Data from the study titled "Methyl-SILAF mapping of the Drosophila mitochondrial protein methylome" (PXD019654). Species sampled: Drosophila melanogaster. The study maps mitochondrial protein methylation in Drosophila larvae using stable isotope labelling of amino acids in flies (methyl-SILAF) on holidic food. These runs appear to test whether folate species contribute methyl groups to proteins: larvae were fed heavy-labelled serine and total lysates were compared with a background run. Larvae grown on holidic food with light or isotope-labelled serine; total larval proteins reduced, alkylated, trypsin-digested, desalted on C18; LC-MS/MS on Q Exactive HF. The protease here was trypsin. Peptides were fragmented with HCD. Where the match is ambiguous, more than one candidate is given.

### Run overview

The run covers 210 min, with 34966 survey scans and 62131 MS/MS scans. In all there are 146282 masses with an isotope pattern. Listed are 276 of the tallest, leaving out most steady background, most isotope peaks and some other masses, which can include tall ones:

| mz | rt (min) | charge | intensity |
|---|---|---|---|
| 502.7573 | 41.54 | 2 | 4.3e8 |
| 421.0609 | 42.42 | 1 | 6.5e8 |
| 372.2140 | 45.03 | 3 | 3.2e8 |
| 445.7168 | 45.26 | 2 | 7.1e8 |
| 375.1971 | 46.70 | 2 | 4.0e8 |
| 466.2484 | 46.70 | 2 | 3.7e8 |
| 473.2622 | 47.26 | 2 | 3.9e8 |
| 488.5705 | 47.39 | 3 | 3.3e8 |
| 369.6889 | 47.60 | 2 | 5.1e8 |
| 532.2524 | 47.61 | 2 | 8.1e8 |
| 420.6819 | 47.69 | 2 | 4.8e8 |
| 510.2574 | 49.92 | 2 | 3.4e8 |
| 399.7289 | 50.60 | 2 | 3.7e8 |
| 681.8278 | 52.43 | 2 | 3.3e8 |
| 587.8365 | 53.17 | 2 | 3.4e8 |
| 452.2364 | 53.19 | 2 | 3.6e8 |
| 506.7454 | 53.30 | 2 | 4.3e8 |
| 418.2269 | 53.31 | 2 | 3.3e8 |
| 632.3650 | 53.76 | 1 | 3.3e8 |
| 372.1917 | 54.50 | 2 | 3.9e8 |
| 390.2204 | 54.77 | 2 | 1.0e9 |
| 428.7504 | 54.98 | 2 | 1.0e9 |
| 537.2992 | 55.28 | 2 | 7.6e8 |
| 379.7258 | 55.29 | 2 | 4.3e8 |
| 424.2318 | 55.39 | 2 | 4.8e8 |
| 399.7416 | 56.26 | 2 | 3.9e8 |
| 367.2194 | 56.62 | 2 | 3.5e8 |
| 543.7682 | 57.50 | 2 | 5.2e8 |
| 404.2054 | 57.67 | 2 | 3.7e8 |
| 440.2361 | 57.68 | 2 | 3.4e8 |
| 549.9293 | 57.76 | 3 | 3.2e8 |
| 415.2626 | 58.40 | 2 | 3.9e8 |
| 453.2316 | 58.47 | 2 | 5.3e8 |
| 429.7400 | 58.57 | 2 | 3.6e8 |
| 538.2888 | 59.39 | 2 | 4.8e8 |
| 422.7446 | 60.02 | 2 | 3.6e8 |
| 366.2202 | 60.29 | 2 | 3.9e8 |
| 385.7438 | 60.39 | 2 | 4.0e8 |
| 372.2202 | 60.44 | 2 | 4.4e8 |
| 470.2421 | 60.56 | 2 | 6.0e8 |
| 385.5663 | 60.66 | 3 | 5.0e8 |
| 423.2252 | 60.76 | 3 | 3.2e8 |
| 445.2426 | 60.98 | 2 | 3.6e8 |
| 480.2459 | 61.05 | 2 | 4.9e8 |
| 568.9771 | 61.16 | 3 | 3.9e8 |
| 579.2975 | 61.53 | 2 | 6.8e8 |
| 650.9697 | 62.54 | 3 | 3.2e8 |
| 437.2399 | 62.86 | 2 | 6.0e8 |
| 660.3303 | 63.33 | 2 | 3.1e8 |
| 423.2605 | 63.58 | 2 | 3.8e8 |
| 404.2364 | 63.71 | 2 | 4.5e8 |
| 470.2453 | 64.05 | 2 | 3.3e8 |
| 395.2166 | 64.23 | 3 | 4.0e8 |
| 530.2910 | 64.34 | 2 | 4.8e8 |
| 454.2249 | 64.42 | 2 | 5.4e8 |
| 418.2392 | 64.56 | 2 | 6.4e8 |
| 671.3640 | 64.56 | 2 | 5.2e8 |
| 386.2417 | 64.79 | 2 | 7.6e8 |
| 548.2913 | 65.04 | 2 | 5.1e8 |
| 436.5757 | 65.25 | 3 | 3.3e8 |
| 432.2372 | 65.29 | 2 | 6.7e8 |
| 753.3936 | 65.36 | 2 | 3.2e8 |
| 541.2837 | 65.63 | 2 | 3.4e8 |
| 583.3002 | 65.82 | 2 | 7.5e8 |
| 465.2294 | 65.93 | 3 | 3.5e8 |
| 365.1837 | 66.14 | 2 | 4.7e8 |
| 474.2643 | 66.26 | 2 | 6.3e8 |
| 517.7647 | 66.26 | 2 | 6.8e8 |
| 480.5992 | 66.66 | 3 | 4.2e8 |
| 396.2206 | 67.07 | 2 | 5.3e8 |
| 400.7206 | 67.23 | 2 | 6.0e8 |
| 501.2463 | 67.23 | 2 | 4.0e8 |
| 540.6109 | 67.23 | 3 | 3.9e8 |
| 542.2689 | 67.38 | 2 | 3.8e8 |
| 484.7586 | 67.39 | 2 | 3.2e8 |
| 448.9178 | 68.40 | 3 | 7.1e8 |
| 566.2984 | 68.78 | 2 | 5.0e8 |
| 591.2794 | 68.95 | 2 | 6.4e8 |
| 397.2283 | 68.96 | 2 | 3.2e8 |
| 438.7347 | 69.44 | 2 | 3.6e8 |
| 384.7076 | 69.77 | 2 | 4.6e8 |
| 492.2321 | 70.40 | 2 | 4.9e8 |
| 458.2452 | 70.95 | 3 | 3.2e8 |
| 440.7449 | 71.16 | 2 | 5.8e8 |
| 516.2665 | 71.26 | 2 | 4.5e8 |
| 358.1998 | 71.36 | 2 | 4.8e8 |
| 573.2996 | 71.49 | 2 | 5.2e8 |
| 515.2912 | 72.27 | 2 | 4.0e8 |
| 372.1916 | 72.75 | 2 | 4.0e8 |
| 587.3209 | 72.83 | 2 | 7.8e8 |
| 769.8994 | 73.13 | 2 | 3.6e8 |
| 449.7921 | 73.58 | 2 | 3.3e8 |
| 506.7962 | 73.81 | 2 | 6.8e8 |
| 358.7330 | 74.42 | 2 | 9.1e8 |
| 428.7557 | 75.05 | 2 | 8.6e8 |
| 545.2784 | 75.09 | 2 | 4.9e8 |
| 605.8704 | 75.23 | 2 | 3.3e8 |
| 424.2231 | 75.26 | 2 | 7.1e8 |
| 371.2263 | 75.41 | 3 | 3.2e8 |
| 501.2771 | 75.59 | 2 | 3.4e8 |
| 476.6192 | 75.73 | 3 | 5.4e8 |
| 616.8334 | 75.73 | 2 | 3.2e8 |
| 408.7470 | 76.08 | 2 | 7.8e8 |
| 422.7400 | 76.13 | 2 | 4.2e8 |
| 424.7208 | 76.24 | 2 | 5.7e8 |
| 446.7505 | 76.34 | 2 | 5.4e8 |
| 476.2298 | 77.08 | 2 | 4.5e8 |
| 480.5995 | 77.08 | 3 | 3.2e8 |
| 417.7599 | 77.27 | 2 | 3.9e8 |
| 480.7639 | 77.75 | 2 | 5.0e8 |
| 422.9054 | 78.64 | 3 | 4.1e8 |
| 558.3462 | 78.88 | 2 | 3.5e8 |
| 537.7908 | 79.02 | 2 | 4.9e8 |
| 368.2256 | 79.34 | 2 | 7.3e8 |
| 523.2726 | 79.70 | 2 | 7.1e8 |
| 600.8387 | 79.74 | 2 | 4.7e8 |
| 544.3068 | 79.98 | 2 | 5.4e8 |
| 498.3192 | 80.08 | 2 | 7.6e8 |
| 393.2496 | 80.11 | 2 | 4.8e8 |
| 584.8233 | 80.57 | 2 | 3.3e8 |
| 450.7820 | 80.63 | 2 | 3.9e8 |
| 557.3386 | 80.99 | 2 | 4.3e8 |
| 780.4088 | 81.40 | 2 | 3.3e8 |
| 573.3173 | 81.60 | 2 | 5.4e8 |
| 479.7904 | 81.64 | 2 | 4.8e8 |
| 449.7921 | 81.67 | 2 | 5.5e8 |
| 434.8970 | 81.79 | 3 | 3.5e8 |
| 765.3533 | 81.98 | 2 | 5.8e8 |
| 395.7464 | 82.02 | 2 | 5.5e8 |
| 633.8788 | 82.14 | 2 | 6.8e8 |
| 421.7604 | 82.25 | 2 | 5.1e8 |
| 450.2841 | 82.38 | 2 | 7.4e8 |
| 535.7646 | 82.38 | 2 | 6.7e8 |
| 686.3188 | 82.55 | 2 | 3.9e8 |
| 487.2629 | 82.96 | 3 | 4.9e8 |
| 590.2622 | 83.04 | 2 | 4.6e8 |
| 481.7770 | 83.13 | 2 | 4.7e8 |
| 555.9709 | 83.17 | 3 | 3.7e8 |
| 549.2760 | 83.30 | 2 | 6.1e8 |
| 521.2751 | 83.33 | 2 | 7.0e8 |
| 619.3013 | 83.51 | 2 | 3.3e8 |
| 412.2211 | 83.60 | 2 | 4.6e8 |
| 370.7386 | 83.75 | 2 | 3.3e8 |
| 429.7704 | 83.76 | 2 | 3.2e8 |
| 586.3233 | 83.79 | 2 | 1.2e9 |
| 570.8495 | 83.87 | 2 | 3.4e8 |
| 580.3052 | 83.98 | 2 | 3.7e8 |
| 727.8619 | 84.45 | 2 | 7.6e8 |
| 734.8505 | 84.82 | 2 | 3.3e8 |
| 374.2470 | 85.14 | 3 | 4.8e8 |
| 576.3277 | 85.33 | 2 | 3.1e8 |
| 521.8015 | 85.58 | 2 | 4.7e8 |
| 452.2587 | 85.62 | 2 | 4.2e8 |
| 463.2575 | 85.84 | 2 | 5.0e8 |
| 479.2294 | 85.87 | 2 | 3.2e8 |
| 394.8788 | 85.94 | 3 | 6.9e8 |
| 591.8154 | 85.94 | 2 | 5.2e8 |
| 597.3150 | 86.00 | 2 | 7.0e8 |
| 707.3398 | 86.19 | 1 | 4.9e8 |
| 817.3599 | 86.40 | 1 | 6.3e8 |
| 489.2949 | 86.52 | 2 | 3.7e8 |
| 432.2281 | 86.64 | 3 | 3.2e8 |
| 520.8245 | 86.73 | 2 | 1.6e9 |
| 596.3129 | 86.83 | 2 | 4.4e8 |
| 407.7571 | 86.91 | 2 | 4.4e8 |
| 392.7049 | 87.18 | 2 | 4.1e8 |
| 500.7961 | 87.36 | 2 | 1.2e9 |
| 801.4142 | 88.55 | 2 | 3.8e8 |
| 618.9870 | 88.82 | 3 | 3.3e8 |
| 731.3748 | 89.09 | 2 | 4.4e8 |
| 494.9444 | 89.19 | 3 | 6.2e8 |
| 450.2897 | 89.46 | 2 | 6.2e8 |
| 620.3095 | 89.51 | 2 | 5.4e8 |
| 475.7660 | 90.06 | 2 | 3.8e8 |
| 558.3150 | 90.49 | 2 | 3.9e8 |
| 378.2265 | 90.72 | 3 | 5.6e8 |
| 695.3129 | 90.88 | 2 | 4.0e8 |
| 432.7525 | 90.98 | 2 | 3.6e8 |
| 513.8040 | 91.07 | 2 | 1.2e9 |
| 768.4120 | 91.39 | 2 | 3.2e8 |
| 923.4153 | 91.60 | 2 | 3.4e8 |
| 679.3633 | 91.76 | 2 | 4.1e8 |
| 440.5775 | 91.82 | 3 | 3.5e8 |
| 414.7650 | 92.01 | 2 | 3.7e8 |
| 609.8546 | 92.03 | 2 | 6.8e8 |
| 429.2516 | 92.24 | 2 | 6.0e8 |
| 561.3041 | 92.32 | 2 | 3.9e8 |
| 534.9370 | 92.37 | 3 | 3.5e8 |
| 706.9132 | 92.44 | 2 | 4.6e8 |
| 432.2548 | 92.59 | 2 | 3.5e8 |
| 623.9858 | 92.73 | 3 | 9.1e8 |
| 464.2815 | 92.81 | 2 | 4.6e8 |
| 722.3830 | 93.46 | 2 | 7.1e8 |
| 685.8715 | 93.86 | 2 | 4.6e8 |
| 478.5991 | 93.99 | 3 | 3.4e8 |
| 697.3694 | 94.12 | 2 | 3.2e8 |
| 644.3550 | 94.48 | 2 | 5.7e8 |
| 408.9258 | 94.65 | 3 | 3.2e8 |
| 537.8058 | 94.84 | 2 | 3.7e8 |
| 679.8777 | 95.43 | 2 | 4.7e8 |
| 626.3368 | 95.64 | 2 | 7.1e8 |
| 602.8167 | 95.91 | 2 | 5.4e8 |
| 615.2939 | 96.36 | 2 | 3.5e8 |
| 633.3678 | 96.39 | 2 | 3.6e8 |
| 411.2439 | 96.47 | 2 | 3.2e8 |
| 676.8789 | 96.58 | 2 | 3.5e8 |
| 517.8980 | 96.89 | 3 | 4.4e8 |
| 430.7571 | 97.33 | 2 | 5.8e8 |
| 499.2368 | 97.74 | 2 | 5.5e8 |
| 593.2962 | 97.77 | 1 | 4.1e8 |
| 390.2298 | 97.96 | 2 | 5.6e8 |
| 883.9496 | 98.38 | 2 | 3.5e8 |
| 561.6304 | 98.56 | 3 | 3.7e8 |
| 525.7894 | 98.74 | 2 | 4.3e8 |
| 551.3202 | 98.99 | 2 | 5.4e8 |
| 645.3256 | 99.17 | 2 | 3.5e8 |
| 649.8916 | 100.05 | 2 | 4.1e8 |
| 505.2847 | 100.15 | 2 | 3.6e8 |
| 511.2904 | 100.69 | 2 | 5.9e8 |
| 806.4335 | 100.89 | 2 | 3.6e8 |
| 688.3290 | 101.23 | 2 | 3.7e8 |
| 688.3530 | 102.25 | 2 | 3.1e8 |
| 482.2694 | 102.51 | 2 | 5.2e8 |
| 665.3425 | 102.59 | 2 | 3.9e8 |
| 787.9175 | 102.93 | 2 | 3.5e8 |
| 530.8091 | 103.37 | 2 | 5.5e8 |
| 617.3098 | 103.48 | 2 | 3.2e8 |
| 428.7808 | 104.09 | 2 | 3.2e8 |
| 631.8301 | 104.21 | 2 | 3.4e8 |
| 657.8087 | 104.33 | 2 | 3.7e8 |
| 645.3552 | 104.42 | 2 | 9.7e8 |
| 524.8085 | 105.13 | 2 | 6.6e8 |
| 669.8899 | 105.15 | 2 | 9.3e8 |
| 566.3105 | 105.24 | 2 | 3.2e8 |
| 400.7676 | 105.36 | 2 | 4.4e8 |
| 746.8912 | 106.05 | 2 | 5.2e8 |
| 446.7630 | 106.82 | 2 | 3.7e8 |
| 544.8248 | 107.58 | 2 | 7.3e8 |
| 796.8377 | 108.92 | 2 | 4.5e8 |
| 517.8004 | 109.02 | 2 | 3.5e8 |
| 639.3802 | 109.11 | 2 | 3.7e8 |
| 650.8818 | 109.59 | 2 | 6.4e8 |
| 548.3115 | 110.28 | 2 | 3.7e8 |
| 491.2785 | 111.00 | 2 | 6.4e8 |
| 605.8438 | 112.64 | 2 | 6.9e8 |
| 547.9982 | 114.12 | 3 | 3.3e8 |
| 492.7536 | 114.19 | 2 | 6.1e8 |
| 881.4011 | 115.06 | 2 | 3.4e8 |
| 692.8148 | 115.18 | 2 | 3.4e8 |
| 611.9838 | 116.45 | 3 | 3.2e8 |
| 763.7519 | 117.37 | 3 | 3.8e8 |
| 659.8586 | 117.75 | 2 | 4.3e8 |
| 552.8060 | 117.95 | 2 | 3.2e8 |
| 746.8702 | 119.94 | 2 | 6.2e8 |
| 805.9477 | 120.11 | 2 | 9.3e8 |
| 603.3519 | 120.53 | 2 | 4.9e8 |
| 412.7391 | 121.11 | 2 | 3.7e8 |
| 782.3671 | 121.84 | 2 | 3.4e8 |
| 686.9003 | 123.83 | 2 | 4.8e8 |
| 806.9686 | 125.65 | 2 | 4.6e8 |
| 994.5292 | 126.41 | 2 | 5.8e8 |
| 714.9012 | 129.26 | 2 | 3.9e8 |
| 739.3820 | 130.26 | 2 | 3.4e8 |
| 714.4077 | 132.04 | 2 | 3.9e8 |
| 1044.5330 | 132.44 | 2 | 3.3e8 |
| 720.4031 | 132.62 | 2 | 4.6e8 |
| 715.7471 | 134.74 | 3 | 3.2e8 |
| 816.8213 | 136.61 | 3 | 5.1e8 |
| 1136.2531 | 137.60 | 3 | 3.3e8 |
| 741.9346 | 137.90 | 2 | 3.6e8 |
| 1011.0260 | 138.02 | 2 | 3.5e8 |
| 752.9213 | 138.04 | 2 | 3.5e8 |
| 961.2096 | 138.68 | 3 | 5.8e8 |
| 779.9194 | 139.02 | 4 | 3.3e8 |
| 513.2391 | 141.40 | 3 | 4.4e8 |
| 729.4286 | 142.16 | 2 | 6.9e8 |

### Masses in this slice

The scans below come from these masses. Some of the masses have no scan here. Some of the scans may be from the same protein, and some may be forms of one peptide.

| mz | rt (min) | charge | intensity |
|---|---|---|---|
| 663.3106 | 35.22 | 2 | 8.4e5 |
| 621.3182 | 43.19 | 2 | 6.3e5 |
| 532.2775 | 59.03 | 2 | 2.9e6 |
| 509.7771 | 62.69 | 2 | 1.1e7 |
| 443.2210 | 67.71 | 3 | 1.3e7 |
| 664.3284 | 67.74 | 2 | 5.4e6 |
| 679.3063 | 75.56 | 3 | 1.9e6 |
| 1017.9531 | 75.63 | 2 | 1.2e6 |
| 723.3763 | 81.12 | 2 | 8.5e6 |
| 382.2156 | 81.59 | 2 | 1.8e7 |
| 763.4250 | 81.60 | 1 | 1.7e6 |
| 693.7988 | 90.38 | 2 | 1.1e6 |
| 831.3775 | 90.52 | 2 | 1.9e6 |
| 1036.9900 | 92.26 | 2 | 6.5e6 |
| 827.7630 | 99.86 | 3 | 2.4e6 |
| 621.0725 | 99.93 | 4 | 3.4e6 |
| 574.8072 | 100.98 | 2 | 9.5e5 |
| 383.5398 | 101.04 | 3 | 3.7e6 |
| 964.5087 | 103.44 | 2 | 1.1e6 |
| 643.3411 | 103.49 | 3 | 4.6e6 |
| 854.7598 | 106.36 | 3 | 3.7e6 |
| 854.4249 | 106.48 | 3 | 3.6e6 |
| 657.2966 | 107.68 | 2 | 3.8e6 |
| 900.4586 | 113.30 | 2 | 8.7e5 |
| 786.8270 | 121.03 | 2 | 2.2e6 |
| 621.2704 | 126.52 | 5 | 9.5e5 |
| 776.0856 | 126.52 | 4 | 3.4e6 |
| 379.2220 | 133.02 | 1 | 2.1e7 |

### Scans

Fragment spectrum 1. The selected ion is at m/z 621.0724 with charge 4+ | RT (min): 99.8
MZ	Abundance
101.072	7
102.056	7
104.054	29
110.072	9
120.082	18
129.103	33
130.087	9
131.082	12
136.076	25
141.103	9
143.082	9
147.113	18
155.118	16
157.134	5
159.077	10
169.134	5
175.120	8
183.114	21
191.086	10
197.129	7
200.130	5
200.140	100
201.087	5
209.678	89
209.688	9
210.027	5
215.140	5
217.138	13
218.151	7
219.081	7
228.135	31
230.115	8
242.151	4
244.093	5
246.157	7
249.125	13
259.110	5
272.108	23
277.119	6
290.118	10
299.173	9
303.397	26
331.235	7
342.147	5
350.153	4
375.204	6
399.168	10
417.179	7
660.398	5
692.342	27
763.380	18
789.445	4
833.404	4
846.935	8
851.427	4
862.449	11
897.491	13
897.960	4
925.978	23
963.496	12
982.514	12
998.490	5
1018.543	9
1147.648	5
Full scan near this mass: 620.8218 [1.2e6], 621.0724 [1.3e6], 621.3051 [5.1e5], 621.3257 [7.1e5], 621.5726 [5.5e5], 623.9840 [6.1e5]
Proposed sequence: NIASMLGTSESDKKQTESELLAK selected as M+1 99%
Explained peaks: {"101.072": "immonium Q", "102.056": "immonium E", "104.054": "immonium M", "129.103": "y1-H2O", "130.087": "y1-NH3", "147.113": "y1", "200.140": "a2", "218.151": "y2", "228.135": "b2", "272.108": "int. ASM-H2O", "290.118": "int. ASM", "299.173": "b3", "331.235": "y3", "660.398": "y6", "789.445": "y7", "846.935": "y15²⁺", "925.978": "y17²⁺", "982.514": "y18²⁺", "1018.543": "y9"}

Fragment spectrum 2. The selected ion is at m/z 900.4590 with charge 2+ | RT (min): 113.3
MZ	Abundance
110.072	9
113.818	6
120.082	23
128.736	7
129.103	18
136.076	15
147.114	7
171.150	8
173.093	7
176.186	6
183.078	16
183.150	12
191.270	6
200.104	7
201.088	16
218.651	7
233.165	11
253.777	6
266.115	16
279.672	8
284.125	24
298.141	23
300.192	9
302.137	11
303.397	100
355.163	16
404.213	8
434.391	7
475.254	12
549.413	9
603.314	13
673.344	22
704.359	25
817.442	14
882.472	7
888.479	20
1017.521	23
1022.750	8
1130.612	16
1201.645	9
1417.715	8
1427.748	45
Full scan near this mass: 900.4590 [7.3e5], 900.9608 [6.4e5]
Proposed sequence: EATAPEAIEAITGAAQEK 99%
Explained peaks: {"129.103": "y1-H2O", "147.114": "y1", "173.093": "a2", "183.078": "b2-H2O", "200.104": "int. AQ", "201.088": "b2", "284.125": "b3-H2O", "298.141": "int. APE", "302.137": "b3", "355.163": "b4-H2O", "404.213": "y3", "475.254": "y4", "603.314": "y6", "704.359": "y7", "817.442": "y8", "888.479": "y9", "1017.521": "y10", "1130.612": "y11", "1201.645": "y12", "1427.748": "y14"}

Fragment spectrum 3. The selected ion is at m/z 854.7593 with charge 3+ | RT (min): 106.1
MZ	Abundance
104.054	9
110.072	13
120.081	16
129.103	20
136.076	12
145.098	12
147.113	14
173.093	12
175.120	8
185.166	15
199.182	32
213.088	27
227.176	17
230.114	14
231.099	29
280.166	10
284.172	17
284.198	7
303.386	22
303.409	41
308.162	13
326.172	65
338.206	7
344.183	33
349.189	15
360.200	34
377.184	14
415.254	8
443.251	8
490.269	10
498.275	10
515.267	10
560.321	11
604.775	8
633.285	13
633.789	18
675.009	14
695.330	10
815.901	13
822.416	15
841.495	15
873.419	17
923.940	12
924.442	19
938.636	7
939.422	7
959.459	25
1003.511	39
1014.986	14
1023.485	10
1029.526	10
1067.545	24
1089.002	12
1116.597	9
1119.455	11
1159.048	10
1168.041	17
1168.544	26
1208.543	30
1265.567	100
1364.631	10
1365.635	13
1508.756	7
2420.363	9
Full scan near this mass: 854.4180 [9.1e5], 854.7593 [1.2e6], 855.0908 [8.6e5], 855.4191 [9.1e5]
Proposed sequence: LLGTMQATDQLSASDFPRPGDANR selected as M+1 99%
Explained peaks: {"104.054": "immonium M", "120.081": "immonium F", "175.120": "y1", "199.182": "a2", "227.176": "b2", "284.198": "b3", "360.200": "y3", "498.275": "b5-H2O", "515.267": "y9²⁺", "695.330": "y13²⁺", "815.901": "y15²⁺", "873.419": "y16²⁺", "923.940": "y17²⁺", "924.442": "y17²⁺ M+1", "959.459": "y18²⁺", "1023.485": "y19²⁺", "1029.526": "y9", "1089.002": "y20²⁺", "1159.048": "y22-H2O²⁺", "1168.041": "y22²⁺", "1168.544": "y22²⁺ M+1"}

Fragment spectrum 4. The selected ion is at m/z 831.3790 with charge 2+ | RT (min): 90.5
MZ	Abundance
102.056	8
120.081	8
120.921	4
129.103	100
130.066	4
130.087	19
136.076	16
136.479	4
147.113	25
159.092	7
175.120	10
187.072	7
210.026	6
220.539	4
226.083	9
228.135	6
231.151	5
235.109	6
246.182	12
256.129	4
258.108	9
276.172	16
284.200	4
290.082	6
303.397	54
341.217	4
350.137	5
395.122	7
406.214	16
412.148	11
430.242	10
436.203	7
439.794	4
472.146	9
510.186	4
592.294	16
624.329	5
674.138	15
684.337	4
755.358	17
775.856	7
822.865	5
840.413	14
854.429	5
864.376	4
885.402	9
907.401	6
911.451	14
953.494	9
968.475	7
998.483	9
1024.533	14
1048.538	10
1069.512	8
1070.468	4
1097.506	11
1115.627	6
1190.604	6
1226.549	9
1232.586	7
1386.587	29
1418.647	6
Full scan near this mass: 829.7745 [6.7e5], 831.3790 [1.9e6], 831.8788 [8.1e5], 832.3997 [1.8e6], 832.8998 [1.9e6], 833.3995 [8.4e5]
Proposed sequence: FKC[Carbamidomethyl]EENVYWC[Carbamidomethyl]VK 99%
Explained peaks: {"102.056": "immonium E", "120.081": "immonium F", "129.103": "y1-H2O", "130.087": "y1-NH3", "136.076": "immonium Y", "147.113": "y1", "159.092": "immonium W", "246.182": "y2", "276.172": "b2", "406.214": "y3", "436.203": "b3", "510.186": "int. YWC[Carbamidomethyl]", "592.294": "y4", "755.358": "y5", "822.865": "p-NH3²⁺", "854.429": "y6", "907.401": "b7", "968.475": "y7", "1070.468": "b8", "1097.506": "y8", "1226.549": "y9", "1386.587": "y10"}

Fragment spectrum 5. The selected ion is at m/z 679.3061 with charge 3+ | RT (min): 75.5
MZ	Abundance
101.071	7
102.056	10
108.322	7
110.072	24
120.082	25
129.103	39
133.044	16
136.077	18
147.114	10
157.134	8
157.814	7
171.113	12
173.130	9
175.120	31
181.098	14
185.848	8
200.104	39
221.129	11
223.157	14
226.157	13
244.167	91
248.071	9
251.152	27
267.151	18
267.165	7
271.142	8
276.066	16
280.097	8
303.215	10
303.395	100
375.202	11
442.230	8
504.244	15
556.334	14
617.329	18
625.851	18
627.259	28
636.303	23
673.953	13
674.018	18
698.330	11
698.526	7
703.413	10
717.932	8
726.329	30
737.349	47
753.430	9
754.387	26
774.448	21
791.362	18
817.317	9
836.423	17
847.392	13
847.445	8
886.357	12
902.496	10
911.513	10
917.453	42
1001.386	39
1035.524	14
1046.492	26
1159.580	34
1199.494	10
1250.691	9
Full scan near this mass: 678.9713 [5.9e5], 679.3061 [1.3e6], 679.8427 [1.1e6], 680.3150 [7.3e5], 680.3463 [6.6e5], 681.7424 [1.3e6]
Proposed sequence: HISC[Carbamidomethyl]EVC[Carbamidomethyl]DPTVTGGYDPK selected as M+1 99%
Explained peaks: {"102.056": "immonium E", "110.072": "immonium H", "129.103": "y1-H2O", "133.044": "immonium C(cam)", "136.077": "immonium Y", "147.114": "y1", "223.157": "a2", "226.157": "y2-H2O", "244.167": "y2", "251.152": "b2", "504.244": "y4-H2O", "627.259": "b5", "636.303": "y6", "698.330": "a6", "726.329": "b6", "737.349": "y7", "836.423": "y8", "886.357": "b7", "1001.386": "b8", "1199.494": "b10"}

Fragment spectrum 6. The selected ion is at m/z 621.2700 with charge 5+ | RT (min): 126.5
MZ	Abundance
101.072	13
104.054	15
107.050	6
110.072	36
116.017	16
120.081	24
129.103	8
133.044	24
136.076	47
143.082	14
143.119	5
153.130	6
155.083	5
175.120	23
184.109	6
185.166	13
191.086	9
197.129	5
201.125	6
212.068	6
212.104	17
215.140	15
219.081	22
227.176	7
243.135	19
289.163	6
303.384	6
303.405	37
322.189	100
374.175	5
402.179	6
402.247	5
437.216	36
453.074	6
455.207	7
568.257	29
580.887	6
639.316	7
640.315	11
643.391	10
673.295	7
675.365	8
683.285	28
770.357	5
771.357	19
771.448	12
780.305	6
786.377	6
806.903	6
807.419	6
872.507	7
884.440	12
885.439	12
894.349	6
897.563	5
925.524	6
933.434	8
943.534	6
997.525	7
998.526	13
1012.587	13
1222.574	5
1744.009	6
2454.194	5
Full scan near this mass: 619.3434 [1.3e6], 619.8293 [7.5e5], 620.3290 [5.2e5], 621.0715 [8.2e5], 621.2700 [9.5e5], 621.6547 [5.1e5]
Proposed sequence: SMVHGVLTHEMIHMFDYC[Carbamidomethyl]NNDMDFR selected as M+3 75%; SMVHGVLTHEMIHMFDYC[Carbamidomethyl]NN[Deamidated]DMDFR selected as M+2 5%; SMVHGVLTHEMIHMFDYC[Carbamidomethyl]N[Deamidated]NDMDFR selected as M+2 5%
The 1 Da shift has two readings: isotope or deamidation.
Explained peaks (first sequence): {"104.054": "immonium M", "110.072": "immonium H", "120.081": "immonium F", "133.044": "immonium C(cam)", "136.076": "immonium Y", "175.120": "y1", "191.086": "a2", "197.129": "int. LT-H2O", "215.140": "int. LT", "219.081": "b2", "322.189": "y2", "374.175": "int. EMI", "437.216": "y3", "455.207": "b4", "568.257": "y4", "683.285": "y5", "780.305": "y6-NH3", "807.419": "b8-H2O", "894.349": "y7-NH3", "933.434": "b16²⁺", "1222.574": "b11"}

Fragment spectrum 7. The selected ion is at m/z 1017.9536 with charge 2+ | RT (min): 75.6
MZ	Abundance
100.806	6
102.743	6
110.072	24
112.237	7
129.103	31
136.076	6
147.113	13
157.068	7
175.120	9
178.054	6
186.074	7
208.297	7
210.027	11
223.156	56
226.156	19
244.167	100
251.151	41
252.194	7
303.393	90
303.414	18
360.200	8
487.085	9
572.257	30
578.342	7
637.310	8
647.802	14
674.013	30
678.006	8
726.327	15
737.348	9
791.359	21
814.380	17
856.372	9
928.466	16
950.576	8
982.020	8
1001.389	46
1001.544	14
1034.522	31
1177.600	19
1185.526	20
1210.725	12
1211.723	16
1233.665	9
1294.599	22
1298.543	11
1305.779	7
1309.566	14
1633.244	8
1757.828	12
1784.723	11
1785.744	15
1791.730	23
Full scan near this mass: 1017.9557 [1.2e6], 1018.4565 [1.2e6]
Proposed sequence: HISC[Carbamidomethyl]EVC[Carbamidomethyl]DPTVTGGYDPK 90%
Explained peaks: {"110.072": "immonium H", "129.103": "y1-H2O", "136.076": "immonium Y", "147.113": "y1", "223.156": "a2", "226.156": "y2-H2O", "244.167": "y2", "251.151": "b2", "726.327": "b6", "737.348": "y7", "1001.389": "b8", "1034.522": "y10", "1298.543": "b11", "1309.566": "y12", "1784.723": "y16", "1791.730": "b16"}

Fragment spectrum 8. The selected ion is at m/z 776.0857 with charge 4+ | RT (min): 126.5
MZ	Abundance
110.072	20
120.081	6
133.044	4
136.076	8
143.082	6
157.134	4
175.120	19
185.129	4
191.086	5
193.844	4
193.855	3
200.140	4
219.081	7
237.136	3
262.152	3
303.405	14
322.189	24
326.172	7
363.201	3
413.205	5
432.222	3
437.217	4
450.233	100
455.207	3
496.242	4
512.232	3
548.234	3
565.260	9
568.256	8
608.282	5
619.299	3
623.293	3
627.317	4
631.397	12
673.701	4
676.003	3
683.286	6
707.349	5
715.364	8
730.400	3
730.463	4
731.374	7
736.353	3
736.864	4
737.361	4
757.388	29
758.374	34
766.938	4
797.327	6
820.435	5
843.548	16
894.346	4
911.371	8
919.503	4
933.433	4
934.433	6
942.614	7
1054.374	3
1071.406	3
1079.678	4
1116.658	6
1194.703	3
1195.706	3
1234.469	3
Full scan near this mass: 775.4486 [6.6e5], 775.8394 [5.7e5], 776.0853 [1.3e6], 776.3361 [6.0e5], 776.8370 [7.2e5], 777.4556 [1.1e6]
Proposed sequence: SMVHGVLTHEMIHMFDYC[Carbamidomethyl]NNDMDFR selected as M+2 99%
Explained peaks: {"110.072": "immonium H", "120.081": "immonium F", "133.044": "immonium C(cam)", "136.076": "immonium Y", "175.120": "y1", "191.086": "a2", "219.081": "b2", "322.189": "y2", "437.217": "y3", "455.207": "b4", "512.232": "b5", "568.256": "y4", "683.286": "y5", "736.864": "b13²⁺", "737.361": "b13²⁺ M+1", "797.327": "y6", "894.346": "y7-NH3", "911.371": "y7", "933.433": "b16²⁺", "1054.374": "y8-NH3", "1071.406": "y8", "1234.469": "y9"}

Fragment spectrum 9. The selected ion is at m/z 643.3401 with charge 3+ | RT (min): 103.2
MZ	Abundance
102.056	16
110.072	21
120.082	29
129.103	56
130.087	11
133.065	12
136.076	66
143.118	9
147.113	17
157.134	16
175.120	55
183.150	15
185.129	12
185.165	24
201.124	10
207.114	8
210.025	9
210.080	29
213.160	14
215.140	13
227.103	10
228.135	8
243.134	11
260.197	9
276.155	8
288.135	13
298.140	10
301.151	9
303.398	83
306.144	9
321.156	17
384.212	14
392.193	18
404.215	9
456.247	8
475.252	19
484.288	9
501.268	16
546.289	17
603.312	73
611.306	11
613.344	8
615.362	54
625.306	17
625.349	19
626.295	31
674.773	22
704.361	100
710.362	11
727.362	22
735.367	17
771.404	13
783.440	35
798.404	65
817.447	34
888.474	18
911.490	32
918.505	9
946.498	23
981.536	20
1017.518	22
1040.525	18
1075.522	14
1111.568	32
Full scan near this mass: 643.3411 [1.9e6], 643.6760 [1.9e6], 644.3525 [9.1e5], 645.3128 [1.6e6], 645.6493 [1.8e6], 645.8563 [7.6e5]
Compared with scan 2, this peptide measures about 128.10 Da heavier. Recurring here: scan 2's y1, y3, y4, y6, y7, y8, y9 and y10.
Proposed sequence: KEATAPEAIEAITGAAQEK 99%
Explained peaks: {"102.056": "immonium E", "129.103": "y1-H2O", "130.087": "y1-NH3", "147.113": "y1", "276.155": "y2", "298.140": "int. APE", "301.151": "int. TGAA", "404.215": "y3", "456.247": "b9²⁺", "475.252": "y4", "501.268": "b5", "546.289": "y5", "603.312": "y6", "611.306": "int. PEAIEA", "704.361": "y7", "727.362": "b7", "798.404": "b8", "817.447": "y8", "888.474": "y9", "911.490": "b9", "1017.518": "y10", "1040.525": "b10", "1111.568": "b11"}

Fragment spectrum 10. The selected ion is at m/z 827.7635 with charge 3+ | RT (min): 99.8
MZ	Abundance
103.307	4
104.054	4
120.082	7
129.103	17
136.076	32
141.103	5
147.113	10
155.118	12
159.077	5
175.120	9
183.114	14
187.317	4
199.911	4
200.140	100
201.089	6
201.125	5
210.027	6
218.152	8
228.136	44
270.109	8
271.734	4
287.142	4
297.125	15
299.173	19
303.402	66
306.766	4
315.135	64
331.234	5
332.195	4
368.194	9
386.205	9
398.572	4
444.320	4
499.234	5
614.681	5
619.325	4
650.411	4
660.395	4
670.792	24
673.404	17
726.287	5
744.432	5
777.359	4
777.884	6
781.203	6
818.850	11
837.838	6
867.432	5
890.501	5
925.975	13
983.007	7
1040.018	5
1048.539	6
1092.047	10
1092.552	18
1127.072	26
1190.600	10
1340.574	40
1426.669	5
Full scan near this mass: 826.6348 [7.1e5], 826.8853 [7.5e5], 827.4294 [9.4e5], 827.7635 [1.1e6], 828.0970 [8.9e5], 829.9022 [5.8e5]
Proposed sequence: NIASMLGTSESDKKQTESELLAK selected as M+1 90%
Explained peaks: {"104.054": "immonium M", "129.103": "y1-H2O", "147.113": "y1", "200.140": "a2", "201.125": "y2-NH3", "218.152": "y2", "228.136": "b2", "299.173": "b3", "331.234": "y3", "368.194": "b4-H2O", "386.205": "b4", "444.320": "y4", "499.234": "b5-H2O", "660.395": "y6", "925.975": "y17²⁺", "1127.072": "y21²⁺"}

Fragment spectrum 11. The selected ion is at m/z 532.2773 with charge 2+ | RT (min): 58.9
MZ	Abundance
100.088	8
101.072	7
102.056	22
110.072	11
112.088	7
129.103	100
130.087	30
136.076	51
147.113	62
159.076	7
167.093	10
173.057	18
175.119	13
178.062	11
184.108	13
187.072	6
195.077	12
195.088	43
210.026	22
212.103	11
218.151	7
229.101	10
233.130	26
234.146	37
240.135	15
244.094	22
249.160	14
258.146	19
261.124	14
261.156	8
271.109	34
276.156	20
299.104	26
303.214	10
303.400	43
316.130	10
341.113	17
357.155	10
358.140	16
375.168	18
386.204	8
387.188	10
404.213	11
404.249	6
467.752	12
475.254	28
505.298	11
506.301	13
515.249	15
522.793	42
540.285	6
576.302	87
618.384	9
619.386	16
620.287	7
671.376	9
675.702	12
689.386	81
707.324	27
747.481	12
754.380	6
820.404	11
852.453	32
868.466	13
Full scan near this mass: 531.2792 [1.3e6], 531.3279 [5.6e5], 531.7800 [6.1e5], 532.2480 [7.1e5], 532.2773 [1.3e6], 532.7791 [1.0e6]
Proposed sequence: NPYLTAQEK 99%
Explained peaks: {"101.072": "immonium Q", "102.056": "immonium E", "129.103": "y1-H2O", "130.087": "y1-NH3", "136.076": "immonium Y", "147.113": "y1", "184.108": "a2", "195.077": "b2-NH3", "212.103": "b2", "258.146": "y2-H2O", "276.156": "y2", "357.155": "b3-H2O", "358.140": "b3-NH3", "375.168": "b3", "386.204": "y3-H2O", "387.188": "y3-NH3", "404.213": "y3", "475.254": "y4", "576.302": "y5", "671.376": "y6-H2O", "689.386": "y6", "852.453": "y7"}

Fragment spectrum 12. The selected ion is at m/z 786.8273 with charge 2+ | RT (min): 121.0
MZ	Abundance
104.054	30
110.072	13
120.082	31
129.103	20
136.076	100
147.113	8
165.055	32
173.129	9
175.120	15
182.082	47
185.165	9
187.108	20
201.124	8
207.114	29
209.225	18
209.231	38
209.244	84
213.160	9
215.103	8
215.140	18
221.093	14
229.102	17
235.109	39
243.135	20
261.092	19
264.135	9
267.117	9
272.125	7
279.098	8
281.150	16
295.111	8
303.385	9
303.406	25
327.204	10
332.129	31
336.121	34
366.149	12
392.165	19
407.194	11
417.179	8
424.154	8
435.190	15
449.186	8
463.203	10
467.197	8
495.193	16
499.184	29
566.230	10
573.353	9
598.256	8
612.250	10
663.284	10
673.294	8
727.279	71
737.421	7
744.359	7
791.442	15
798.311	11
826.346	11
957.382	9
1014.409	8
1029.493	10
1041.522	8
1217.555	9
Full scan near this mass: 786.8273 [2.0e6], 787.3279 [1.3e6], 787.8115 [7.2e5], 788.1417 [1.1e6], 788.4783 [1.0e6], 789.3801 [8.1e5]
Proposed sequence: AYMEAPMYGYDVY 99%
Explained peaks: {"104.054": "immonium M", "136.076": "immonium Y", "182.082": "y1", "207.114": "a2", "235.109": "b2", "281.150": "y2", "332.129": "int. MEA", "336.121": "int. GYD", "366.149": "b3", "392.165": "int. PMY", "424.154": "int. YME", "435.190": "int. GYDV", "449.186": "int. PMYG", "463.203": "int. APMY", "467.197": "a4", "495.193": "b4", "499.184": "int. YGYD", "566.230": "b5", "598.256": "y5-H2O", "612.250": "int. PMYGY", "663.284": "b6", "727.279": "int. PMYGYD", "957.382": "b8", "1014.409": "b9"}

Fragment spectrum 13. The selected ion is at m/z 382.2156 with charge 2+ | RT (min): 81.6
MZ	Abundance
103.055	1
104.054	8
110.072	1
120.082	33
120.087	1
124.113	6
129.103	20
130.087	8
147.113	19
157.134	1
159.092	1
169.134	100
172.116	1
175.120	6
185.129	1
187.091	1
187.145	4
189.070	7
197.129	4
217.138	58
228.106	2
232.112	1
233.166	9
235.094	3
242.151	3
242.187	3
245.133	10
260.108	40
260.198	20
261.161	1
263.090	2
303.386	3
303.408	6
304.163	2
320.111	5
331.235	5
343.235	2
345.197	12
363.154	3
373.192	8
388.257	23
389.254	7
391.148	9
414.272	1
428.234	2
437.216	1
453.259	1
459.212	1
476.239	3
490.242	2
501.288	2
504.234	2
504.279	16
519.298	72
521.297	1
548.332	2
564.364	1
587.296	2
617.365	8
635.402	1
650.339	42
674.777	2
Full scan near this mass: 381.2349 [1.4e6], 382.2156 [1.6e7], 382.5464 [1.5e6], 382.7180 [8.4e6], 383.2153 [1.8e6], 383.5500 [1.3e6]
Proposed sequence: LMMGALK 99%
Explained peaks: {"104.054": "immonium M", "129.103": "y1-H2O", "130.087": "y1-NH3", "147.113": "y1", "157.134": "int. AL-CO", "185.129": "int. AL", "189.070": "int. MG", "217.138": "a2", "235.094": "int. MM-CO", "242.151": "int. GAL", "242.187": "y2-H2O", "245.133": "b2", "260.108": "int. MGA", "260.198": "y2", "263.090": "int. MM", "320.111": "int. MMG", "331.235": "y3", "373.192": "int. MGAL", "388.257": "y4", "391.148": "int. MMGA", "476.239": "a5", "504.234": "b5", "519.298": "y5", "650.339": "y6"}

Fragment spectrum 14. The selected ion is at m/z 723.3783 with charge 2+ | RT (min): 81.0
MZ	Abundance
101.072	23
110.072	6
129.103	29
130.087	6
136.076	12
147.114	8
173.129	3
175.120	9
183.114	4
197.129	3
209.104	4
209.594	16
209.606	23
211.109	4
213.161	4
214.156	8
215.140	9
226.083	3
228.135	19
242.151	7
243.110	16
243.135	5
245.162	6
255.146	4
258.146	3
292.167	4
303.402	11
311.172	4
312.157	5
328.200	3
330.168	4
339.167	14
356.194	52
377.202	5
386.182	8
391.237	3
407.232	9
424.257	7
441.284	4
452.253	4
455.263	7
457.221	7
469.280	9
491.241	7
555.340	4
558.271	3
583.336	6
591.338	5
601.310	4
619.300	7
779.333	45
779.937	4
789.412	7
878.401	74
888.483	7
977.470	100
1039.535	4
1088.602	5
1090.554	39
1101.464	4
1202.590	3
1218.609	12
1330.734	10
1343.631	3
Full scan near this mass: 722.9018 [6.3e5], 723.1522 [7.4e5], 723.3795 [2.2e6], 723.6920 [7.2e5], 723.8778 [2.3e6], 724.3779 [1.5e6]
Proposed sequence: LNQIVVC[Carbamidomethyl]QNMAR 99%
Explained peaks: {"101.072": "immonium Q", "175.120": "y1", "211.109": "b2-NH3", "213.161": "int. IV", "214.156": "int. QI-CO", "228.135": "b2", "242.151": "int. QI", "243.110": "int. NQ", "328.200": "a3", "339.167": "b3-NH3", "356.194": "b3", "377.202": "y3", "441.284": "a4", "452.253": "b4-NH3", "455.263": "int. NQIV", "469.280": "b4", "491.241": "y4", "619.300": "y5", "779.333": "y6", "878.401": "y7", "977.470": "y8", "1090.554": "y9", "1218.609": "y10"}

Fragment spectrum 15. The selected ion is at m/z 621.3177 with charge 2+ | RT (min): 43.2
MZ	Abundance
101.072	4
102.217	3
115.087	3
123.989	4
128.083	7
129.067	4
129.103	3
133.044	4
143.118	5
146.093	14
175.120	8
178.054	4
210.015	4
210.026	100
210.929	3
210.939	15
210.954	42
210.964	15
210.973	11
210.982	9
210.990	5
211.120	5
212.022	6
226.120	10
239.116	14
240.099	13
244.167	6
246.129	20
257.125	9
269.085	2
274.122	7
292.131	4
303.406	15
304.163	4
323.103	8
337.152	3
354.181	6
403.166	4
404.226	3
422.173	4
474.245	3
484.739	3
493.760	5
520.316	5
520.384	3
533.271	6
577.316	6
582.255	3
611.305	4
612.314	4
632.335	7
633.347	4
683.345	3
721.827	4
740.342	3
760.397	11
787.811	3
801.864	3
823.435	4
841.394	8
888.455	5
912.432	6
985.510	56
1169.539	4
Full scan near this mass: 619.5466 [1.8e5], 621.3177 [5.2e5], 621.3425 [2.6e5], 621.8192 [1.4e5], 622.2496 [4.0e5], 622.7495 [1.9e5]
Proposed sequence: QQPQQVEQTR 99%
Explained peaks: {"101.072": "a1", "175.120": "y1", "239.116": "b2-H2O", "240.099": "b2-NH3", "257.125": "b2", "337.152": "b3-NH3", "354.181": "b3", "404.226": "y3", "484.739": "y8-NH3²⁺", "533.271": "y4", "612.314": "p-H2O²⁺", "632.335": "y5", "760.397": "y6", "888.455": "y7", "985.510": "y8"}

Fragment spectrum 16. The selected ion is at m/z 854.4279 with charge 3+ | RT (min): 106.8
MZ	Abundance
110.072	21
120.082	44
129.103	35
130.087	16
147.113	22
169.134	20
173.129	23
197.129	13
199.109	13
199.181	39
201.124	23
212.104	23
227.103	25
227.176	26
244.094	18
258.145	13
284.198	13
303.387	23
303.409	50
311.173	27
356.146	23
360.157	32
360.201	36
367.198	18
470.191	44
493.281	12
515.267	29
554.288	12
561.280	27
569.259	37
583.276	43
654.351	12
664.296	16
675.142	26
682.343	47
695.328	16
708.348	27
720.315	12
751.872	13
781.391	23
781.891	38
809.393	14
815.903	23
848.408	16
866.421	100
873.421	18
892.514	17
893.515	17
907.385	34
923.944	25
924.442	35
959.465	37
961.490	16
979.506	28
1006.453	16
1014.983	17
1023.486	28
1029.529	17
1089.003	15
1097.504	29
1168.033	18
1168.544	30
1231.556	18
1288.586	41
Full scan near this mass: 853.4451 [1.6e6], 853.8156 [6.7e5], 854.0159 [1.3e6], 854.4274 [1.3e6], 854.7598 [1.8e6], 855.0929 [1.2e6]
Proposed sequence: LLGTMQATDQLSASDFPRPGDANR 90%
Explained peaks: {"120.082": "immonium F", "199.181": "a2", "227.176": "b2", "244.094": "int. GDA", "284.198": "b3", "360.157": "int. DFP", "360.201": "y3", "515.267": "y9²⁺", "695.328": "y13²⁺", "751.872": "y14²⁺", "815.903": "y15²⁺", "848.408": "p-H2O³⁺", "873.421": "y16²⁺", "923.944": "y17²⁺", "924.442": "y17²⁺ M+1", "959.465": "y18²⁺", "1014.983": "y19-NH3²⁺", "1023.486": "y19²⁺", "1029.529": "y9", "1089.003": "y20²⁺", "1168.033": "y22²⁺", "1168.544": "y22²⁺ M+1"}

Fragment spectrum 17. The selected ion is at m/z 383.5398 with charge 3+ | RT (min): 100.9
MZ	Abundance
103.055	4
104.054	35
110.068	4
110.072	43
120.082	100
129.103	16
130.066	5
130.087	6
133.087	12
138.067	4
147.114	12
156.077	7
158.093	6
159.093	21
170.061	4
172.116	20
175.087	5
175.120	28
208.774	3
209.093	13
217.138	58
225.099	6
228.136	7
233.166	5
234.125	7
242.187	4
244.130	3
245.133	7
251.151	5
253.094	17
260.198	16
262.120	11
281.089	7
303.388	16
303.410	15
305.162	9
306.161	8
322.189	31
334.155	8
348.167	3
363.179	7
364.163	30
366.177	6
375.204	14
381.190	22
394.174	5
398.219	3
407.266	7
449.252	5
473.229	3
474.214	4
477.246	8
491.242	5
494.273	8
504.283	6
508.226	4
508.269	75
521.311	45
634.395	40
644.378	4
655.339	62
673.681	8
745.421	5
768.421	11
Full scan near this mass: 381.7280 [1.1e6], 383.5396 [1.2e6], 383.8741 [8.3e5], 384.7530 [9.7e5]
Proposed sequence: KDHIFWFR 99%
Explained peaks: {"110.072": "immonium H", "120.082": "immonium F", "158.093": "y1-NH3", "159.093": "immonium W", "175.120": "y1", "225.099": "int. DH-CO", "244.130": "b2", "251.151": "int. HI", "253.094": "int. DH", "305.162": "y2-NH3", "306.161": "int. FW-CO", "322.189": "y2", "334.155": "int. FW", "363.179": "b3-H2O", "364.163": "b3-NH3", "366.177": "int. DHI", "381.190": "b3", "398.219": "int. HIF", "477.246": "b4-NH3", "491.242": "y3-NH3", "494.273": "b4", "508.269": "y3", "655.339": "y4", "768.421": "y5"}

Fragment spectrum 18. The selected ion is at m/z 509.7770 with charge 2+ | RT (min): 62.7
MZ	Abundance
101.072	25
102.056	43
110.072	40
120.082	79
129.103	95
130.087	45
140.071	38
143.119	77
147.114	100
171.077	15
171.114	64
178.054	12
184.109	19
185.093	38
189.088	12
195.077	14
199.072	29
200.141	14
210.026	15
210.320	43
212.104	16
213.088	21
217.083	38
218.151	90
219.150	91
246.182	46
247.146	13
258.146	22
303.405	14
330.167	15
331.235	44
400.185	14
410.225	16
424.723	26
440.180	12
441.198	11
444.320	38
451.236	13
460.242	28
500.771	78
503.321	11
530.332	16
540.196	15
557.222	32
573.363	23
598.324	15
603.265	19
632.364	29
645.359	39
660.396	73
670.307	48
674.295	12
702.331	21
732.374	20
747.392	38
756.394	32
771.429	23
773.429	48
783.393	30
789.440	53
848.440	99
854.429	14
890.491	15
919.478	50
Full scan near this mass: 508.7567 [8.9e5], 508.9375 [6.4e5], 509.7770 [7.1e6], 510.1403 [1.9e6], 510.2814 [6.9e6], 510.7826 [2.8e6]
Proposed sequence: QTESELLAK 99%
Explained peaks: {"101.072": "a1", "102.056": "immonium E", "129.103": "y1-H2O", "130.087": "y1-NH3", "147.114": "y1", "200.141": "y2-H2O", "212.104": "b2-H2O", "213.088": "b2-NH3", "218.151": "y2", "330.167": "int. SEL", "331.235": "y3", "444.320": "y4", "500.771": "p-H2O²⁺", "557.222": "b5-H2O", "573.363": "y5", "660.396": "y6", "670.307": "b6-H2O", "771.429": "y7-H2O", "783.393": "b7-H2O", "789.440": "y7", "854.429": "b8-H2O", "890.491": "y8"}

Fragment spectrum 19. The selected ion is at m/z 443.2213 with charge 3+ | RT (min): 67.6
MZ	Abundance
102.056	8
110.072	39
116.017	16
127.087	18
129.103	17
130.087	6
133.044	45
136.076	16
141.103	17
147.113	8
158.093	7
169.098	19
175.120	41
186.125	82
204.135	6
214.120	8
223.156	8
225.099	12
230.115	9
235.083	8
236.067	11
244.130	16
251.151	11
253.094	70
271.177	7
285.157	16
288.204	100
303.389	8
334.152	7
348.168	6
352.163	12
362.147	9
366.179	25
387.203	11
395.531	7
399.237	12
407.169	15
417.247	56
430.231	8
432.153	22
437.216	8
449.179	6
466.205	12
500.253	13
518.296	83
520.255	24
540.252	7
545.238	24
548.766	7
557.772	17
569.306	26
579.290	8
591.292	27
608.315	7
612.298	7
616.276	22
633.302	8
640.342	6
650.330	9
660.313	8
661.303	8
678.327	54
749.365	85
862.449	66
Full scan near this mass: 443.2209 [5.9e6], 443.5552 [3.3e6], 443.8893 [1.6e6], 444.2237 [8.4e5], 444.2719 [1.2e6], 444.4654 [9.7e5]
Proposed sequence: NVDHLAC[Carbamidomethyl]TEIR 99%
Explained peaks: {"102.056": "immonium E", "110.072": "immonium H", "133.044": "immonium C(cam)", "158.093": "y1-NH3", "175.120": "y1", "186.125": "a2", "214.120": "b2", "223.156": "int. HL-CO", "225.099": "int. DH-CO", "251.151": "int. HL", "253.094": "int. DH", "271.177": "y2-NH3", "288.204": "y2", "352.163": "int. VDH", "366.179": "y6-H2O²⁺", "399.237": "y3-H2O", "417.247": "y3", "437.216": "p-H2O³⁺", "449.179": "b4-NH3", "466.205": "b4", "500.253": "y8²⁺", "518.296": "y4", "548.766": "y9-H2O²⁺", "557.772": "y9²⁺", "579.290": "b5", "633.302": "b6-NH3", "650.330": "b6", "660.313": "y5-H2O", "661.303": "y5-NH3", "678.327": "y5", "749.365": "y6", "862.449": "y7"}

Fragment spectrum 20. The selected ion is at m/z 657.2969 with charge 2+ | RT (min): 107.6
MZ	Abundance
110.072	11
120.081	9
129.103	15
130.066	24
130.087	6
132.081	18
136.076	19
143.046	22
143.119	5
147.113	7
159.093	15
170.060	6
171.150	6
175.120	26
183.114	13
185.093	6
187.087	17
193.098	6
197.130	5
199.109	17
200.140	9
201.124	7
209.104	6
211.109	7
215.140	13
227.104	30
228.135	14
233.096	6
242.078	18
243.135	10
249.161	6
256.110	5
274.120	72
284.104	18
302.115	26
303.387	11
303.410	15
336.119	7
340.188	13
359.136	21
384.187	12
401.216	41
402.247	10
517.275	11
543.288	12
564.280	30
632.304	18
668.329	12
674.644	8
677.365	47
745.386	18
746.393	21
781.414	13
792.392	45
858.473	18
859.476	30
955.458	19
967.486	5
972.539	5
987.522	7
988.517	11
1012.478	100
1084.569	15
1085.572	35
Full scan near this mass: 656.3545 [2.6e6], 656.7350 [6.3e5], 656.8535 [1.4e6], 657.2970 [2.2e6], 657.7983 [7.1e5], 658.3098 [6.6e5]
Proposed sequence: DWGYDLYPER 99%
Explained peaks: {"136.076": "immonium Y", "159.093": "immonium W", "175.120": "y1", "199.109": "int. PE-CO", "227.104": "int. PE", "274.120": "a2", "284.104": "b2-H2O", "302.115": "b2", "336.119": "int. GYD", "359.136": "b3", "384.187": "y3-NH3", "401.216": "y3", "564.280": "y4", "677.365": "y5", "792.392": "y6", "955.458": "y7", "1012.478": "y8"}

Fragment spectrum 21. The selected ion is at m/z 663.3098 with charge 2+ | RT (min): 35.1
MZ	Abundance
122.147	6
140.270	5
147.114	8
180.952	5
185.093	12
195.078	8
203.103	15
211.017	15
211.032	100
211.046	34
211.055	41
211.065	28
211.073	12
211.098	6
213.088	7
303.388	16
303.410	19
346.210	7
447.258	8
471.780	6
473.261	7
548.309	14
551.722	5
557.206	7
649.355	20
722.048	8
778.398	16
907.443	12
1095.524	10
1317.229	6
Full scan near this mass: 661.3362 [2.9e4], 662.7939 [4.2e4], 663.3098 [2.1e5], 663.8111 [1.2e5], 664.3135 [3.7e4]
Proposed sequence: ETSTEETTTAQK 99%
Explained peaks: {"147.114": "y1", "203.103": "a2", "213.088": "b2-H2O", "346.210": "y3", "447.258": "y4", "548.309": "y5", "649.355": "y6", "778.398": "y7", "907.443": "y8", "1095.524": "y10"}

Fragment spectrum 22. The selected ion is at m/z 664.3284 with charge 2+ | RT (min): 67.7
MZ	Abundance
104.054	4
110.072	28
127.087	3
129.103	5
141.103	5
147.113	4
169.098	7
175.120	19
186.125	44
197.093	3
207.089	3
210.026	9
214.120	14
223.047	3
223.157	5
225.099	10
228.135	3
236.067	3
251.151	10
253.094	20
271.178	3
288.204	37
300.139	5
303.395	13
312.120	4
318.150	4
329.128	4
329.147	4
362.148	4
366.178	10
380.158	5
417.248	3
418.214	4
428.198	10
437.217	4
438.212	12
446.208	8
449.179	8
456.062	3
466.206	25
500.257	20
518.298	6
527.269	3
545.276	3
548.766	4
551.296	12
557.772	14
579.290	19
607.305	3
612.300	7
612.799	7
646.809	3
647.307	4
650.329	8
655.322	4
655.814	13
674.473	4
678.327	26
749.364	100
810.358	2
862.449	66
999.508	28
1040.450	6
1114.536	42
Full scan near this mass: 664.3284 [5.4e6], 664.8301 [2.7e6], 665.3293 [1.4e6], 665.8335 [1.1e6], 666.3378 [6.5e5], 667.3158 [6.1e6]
Same neutral mass as scan 19, in a different charge state and at about the same time. Shared peaks include scan 19's y2, y3, y4, y5, y6, y7, y8²⁺ and y9²⁺.
Proposed sequence: NVDHLAC[Carbamidomethyl]TEIR 99%
Explained peaks: {"110.072": "immonium H", "175.120": "y1", "186.125": "a2", "197.093": "b2-NH3", "214.120": "b2", "223.157": "int. HL-CO", "225.099": "int. DH-CO", "251.151": "int. HL", "253.094": "int. DH", "271.178": "y2-NH3", "288.204": "y2", "312.120": "b3-NH3", "329.147": "b3", "366.178": "y6-H2O²⁺", "417.248": "y3", "437.217": "int. DHLA", "438.212": "a4", "446.208": "int. LAC[Carbamidomethyl]T", "449.179": "b4-NH3", "466.206": "b4", "500.257": "y8²⁺", "518.298": "y4", "548.766": "y9-H2O²⁺", "551.296": "a5", "557.772": "y9²⁺", "579.290": "b5", "607.305": "y10²⁺", "650.329": "b6", "655.322": "p-H2O²⁺", "655.814": "p-NH3²⁺", "678.327": "y5", "749.364": "y6", "810.358": "b7", "862.449": "y7", "999.508": "y8", "1040.450": "b9", "1114.536": "y9"}

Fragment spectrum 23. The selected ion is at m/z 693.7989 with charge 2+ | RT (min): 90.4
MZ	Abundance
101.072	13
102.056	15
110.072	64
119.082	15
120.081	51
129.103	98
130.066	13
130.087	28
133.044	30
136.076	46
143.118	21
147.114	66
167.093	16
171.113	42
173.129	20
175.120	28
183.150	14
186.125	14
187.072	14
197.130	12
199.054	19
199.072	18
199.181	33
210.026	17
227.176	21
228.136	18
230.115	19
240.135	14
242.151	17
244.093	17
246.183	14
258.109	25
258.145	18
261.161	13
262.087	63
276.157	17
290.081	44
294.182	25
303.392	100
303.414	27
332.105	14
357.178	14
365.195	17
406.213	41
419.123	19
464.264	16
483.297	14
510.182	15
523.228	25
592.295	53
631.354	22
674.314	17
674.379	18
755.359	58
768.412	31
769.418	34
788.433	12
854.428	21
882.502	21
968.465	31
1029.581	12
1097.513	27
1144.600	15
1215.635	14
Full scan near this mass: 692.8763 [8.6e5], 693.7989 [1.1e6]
Compared with scan 4, this peptide measures about 275.16 Da lighter. Recurring here: that scan's y1, y2, y3, y4, y5, y6, y7 and y8.
Proposed sequence: C[Carbamidomethyl]EENVYWC[Carbamidomethyl]VK 99%
Explained peaks: {"102.056": "immonium E", "129.103": "y1-H2O", "130.087": "y1-NH3", "133.044": "a1", "136.076": "immonium Y", "147.114": "y1", "246.183": "y2", "262.087": "a2", "290.081": "b2", "406.213": "y3", "419.123": "b3", "510.182": "int. YWC[Carbamidomethyl]", "592.295": "y4", "755.359": "y5", "854.428": "y6", "968.465": "y7", "1097.513": "y8"}

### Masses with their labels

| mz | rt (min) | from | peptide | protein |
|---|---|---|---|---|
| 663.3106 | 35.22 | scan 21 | ETSTEETTTAQK | Mitochondrial inner membrane protease ATP23 (Q9VJD0) |
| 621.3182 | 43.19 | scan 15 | QQPQQVEQTR | mRpS31 |
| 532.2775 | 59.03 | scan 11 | NPYLTAQEK | mRpS31 |
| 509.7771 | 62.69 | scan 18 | QTESELLAK | mRpS31 |
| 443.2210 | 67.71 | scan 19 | NVDHLAC[Carbamidomethyl]TEIR | Mitochondrial inner membrane protease ATP23 (Q9VJD0) |
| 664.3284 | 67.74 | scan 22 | NVDHLAC[Carbamidomethyl]TEIR | Mitochondrial inner membrane protease ATP23 (Q9VJD0) |
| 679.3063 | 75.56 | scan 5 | HISC[Carbamidomethyl]EVC[Carbamidomethyl]DPTVTGGYDPK selected as M+1 | Mitochondrial inner membrane protease ATP23 (Q9VJD0) |
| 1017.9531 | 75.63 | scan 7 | HISC[Carbamidomethyl]EVC[Carbamidomethyl]DPTVTGGYDPK | Mitochondrial inner membrane protease ATP23 (Q9VJD0) |
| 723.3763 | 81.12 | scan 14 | LNQIVVC[Carbamidomethyl]QNMAR | Mitochondrial inner membrane protease ATP23 (Q9VJD0) |
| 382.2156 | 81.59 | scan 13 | LMMGALK | Mitochondrial inner membrane protease ATP23 (Q9VJD0) |
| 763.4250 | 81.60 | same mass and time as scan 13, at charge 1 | LMMGALK | Mitochondrial inner membrane protease ATP23 (Q9VJD0) |
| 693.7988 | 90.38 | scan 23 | C[Carbamidomethyl]EENVYWC[Carbamidomethyl]VK | Mitochondrial inner membrane protease ATP23 (Q9VJD0) |
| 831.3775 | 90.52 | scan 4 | FKC[Carbamidomethyl]EENVYWC[Carbamidomethyl]VK | Mitochondrial inner membrane protease ATP23 (Q9VJD0) |
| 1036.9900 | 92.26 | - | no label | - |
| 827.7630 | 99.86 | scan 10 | NIASMLGTSESDKKQTESELLAK selected as M+1 | mRpS31 |
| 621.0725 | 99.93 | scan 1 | NIASMLGTSESDKKQTESELLAK selected as M+1 | mRpS31 |
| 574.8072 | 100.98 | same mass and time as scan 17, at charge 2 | KDHIFWFR | mRpS31 |
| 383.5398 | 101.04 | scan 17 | KDHIFWFR | mRpS31 |
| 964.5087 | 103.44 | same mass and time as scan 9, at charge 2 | KEATAPEAIEAITGAAQEK | Mitochondrial inner membrane protease ATP23 (Q9VJD0) |
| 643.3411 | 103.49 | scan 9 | KEATAPEAIEAITGAAQEK | Mitochondrial inner membrane protease ATP23 (Q9VJD0) |
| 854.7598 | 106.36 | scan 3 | LLGTMQATDQLSASDFPRPGDANR selected as M+1 | mRpS31 |
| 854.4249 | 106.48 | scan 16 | LLGTMQATDQLSASDFPRPGDANR | mRpS31 |
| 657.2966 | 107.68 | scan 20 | DWGYDLYPER | Mitochondrial inner membrane protease ATP23 (Q9VJD0) |
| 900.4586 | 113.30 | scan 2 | EATAPEAIEAITGAAQEK | Mitochondrial inner membrane protease ATP23 (Q9VJD0) |
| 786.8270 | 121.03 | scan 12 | AYMEAPMYGYDVY | Mitochondrial inner membrane protease ATP23 (Q9VJD0) |
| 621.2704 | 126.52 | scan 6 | SMVHGVLTHEMIHMFDYC[Carbamidomethyl]NNDMDFR selected as M+3 (uncertain) | Mitochondrial inner membrane protease ATP23 (Q9VJD0) |
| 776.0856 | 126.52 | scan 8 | SMVHGVLTHEMIHMFDYC[Carbamidomethyl]NNDMDFR selected as M+2 | Mitochondrial inner membrane protease ATP23 (Q9VJD0) |
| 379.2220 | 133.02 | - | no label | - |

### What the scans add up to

- Scans 1, 3, 10, 11, 15, 16, 17 and 18: 6 peptides of Small ribosomal subunit protein mS31 (mRpS31, Q95S88). These scans cover residues 65-88, 109-131, 177-186 and 336-352 of its 376 residues.
- Scans 2, 4, 5, 6, 7, 8, 9, 12, 13, 14, 19, 20, 21, 22 and 23: 12 peptides of Mitochondrial inner membrane protease ATP23 (Dmel\CG5131, Q9VJD0). These scans cover residues 10-28, 41-62, 87-98, 105-111, 122-151, 154-189 and 271-283 of its 283 residues.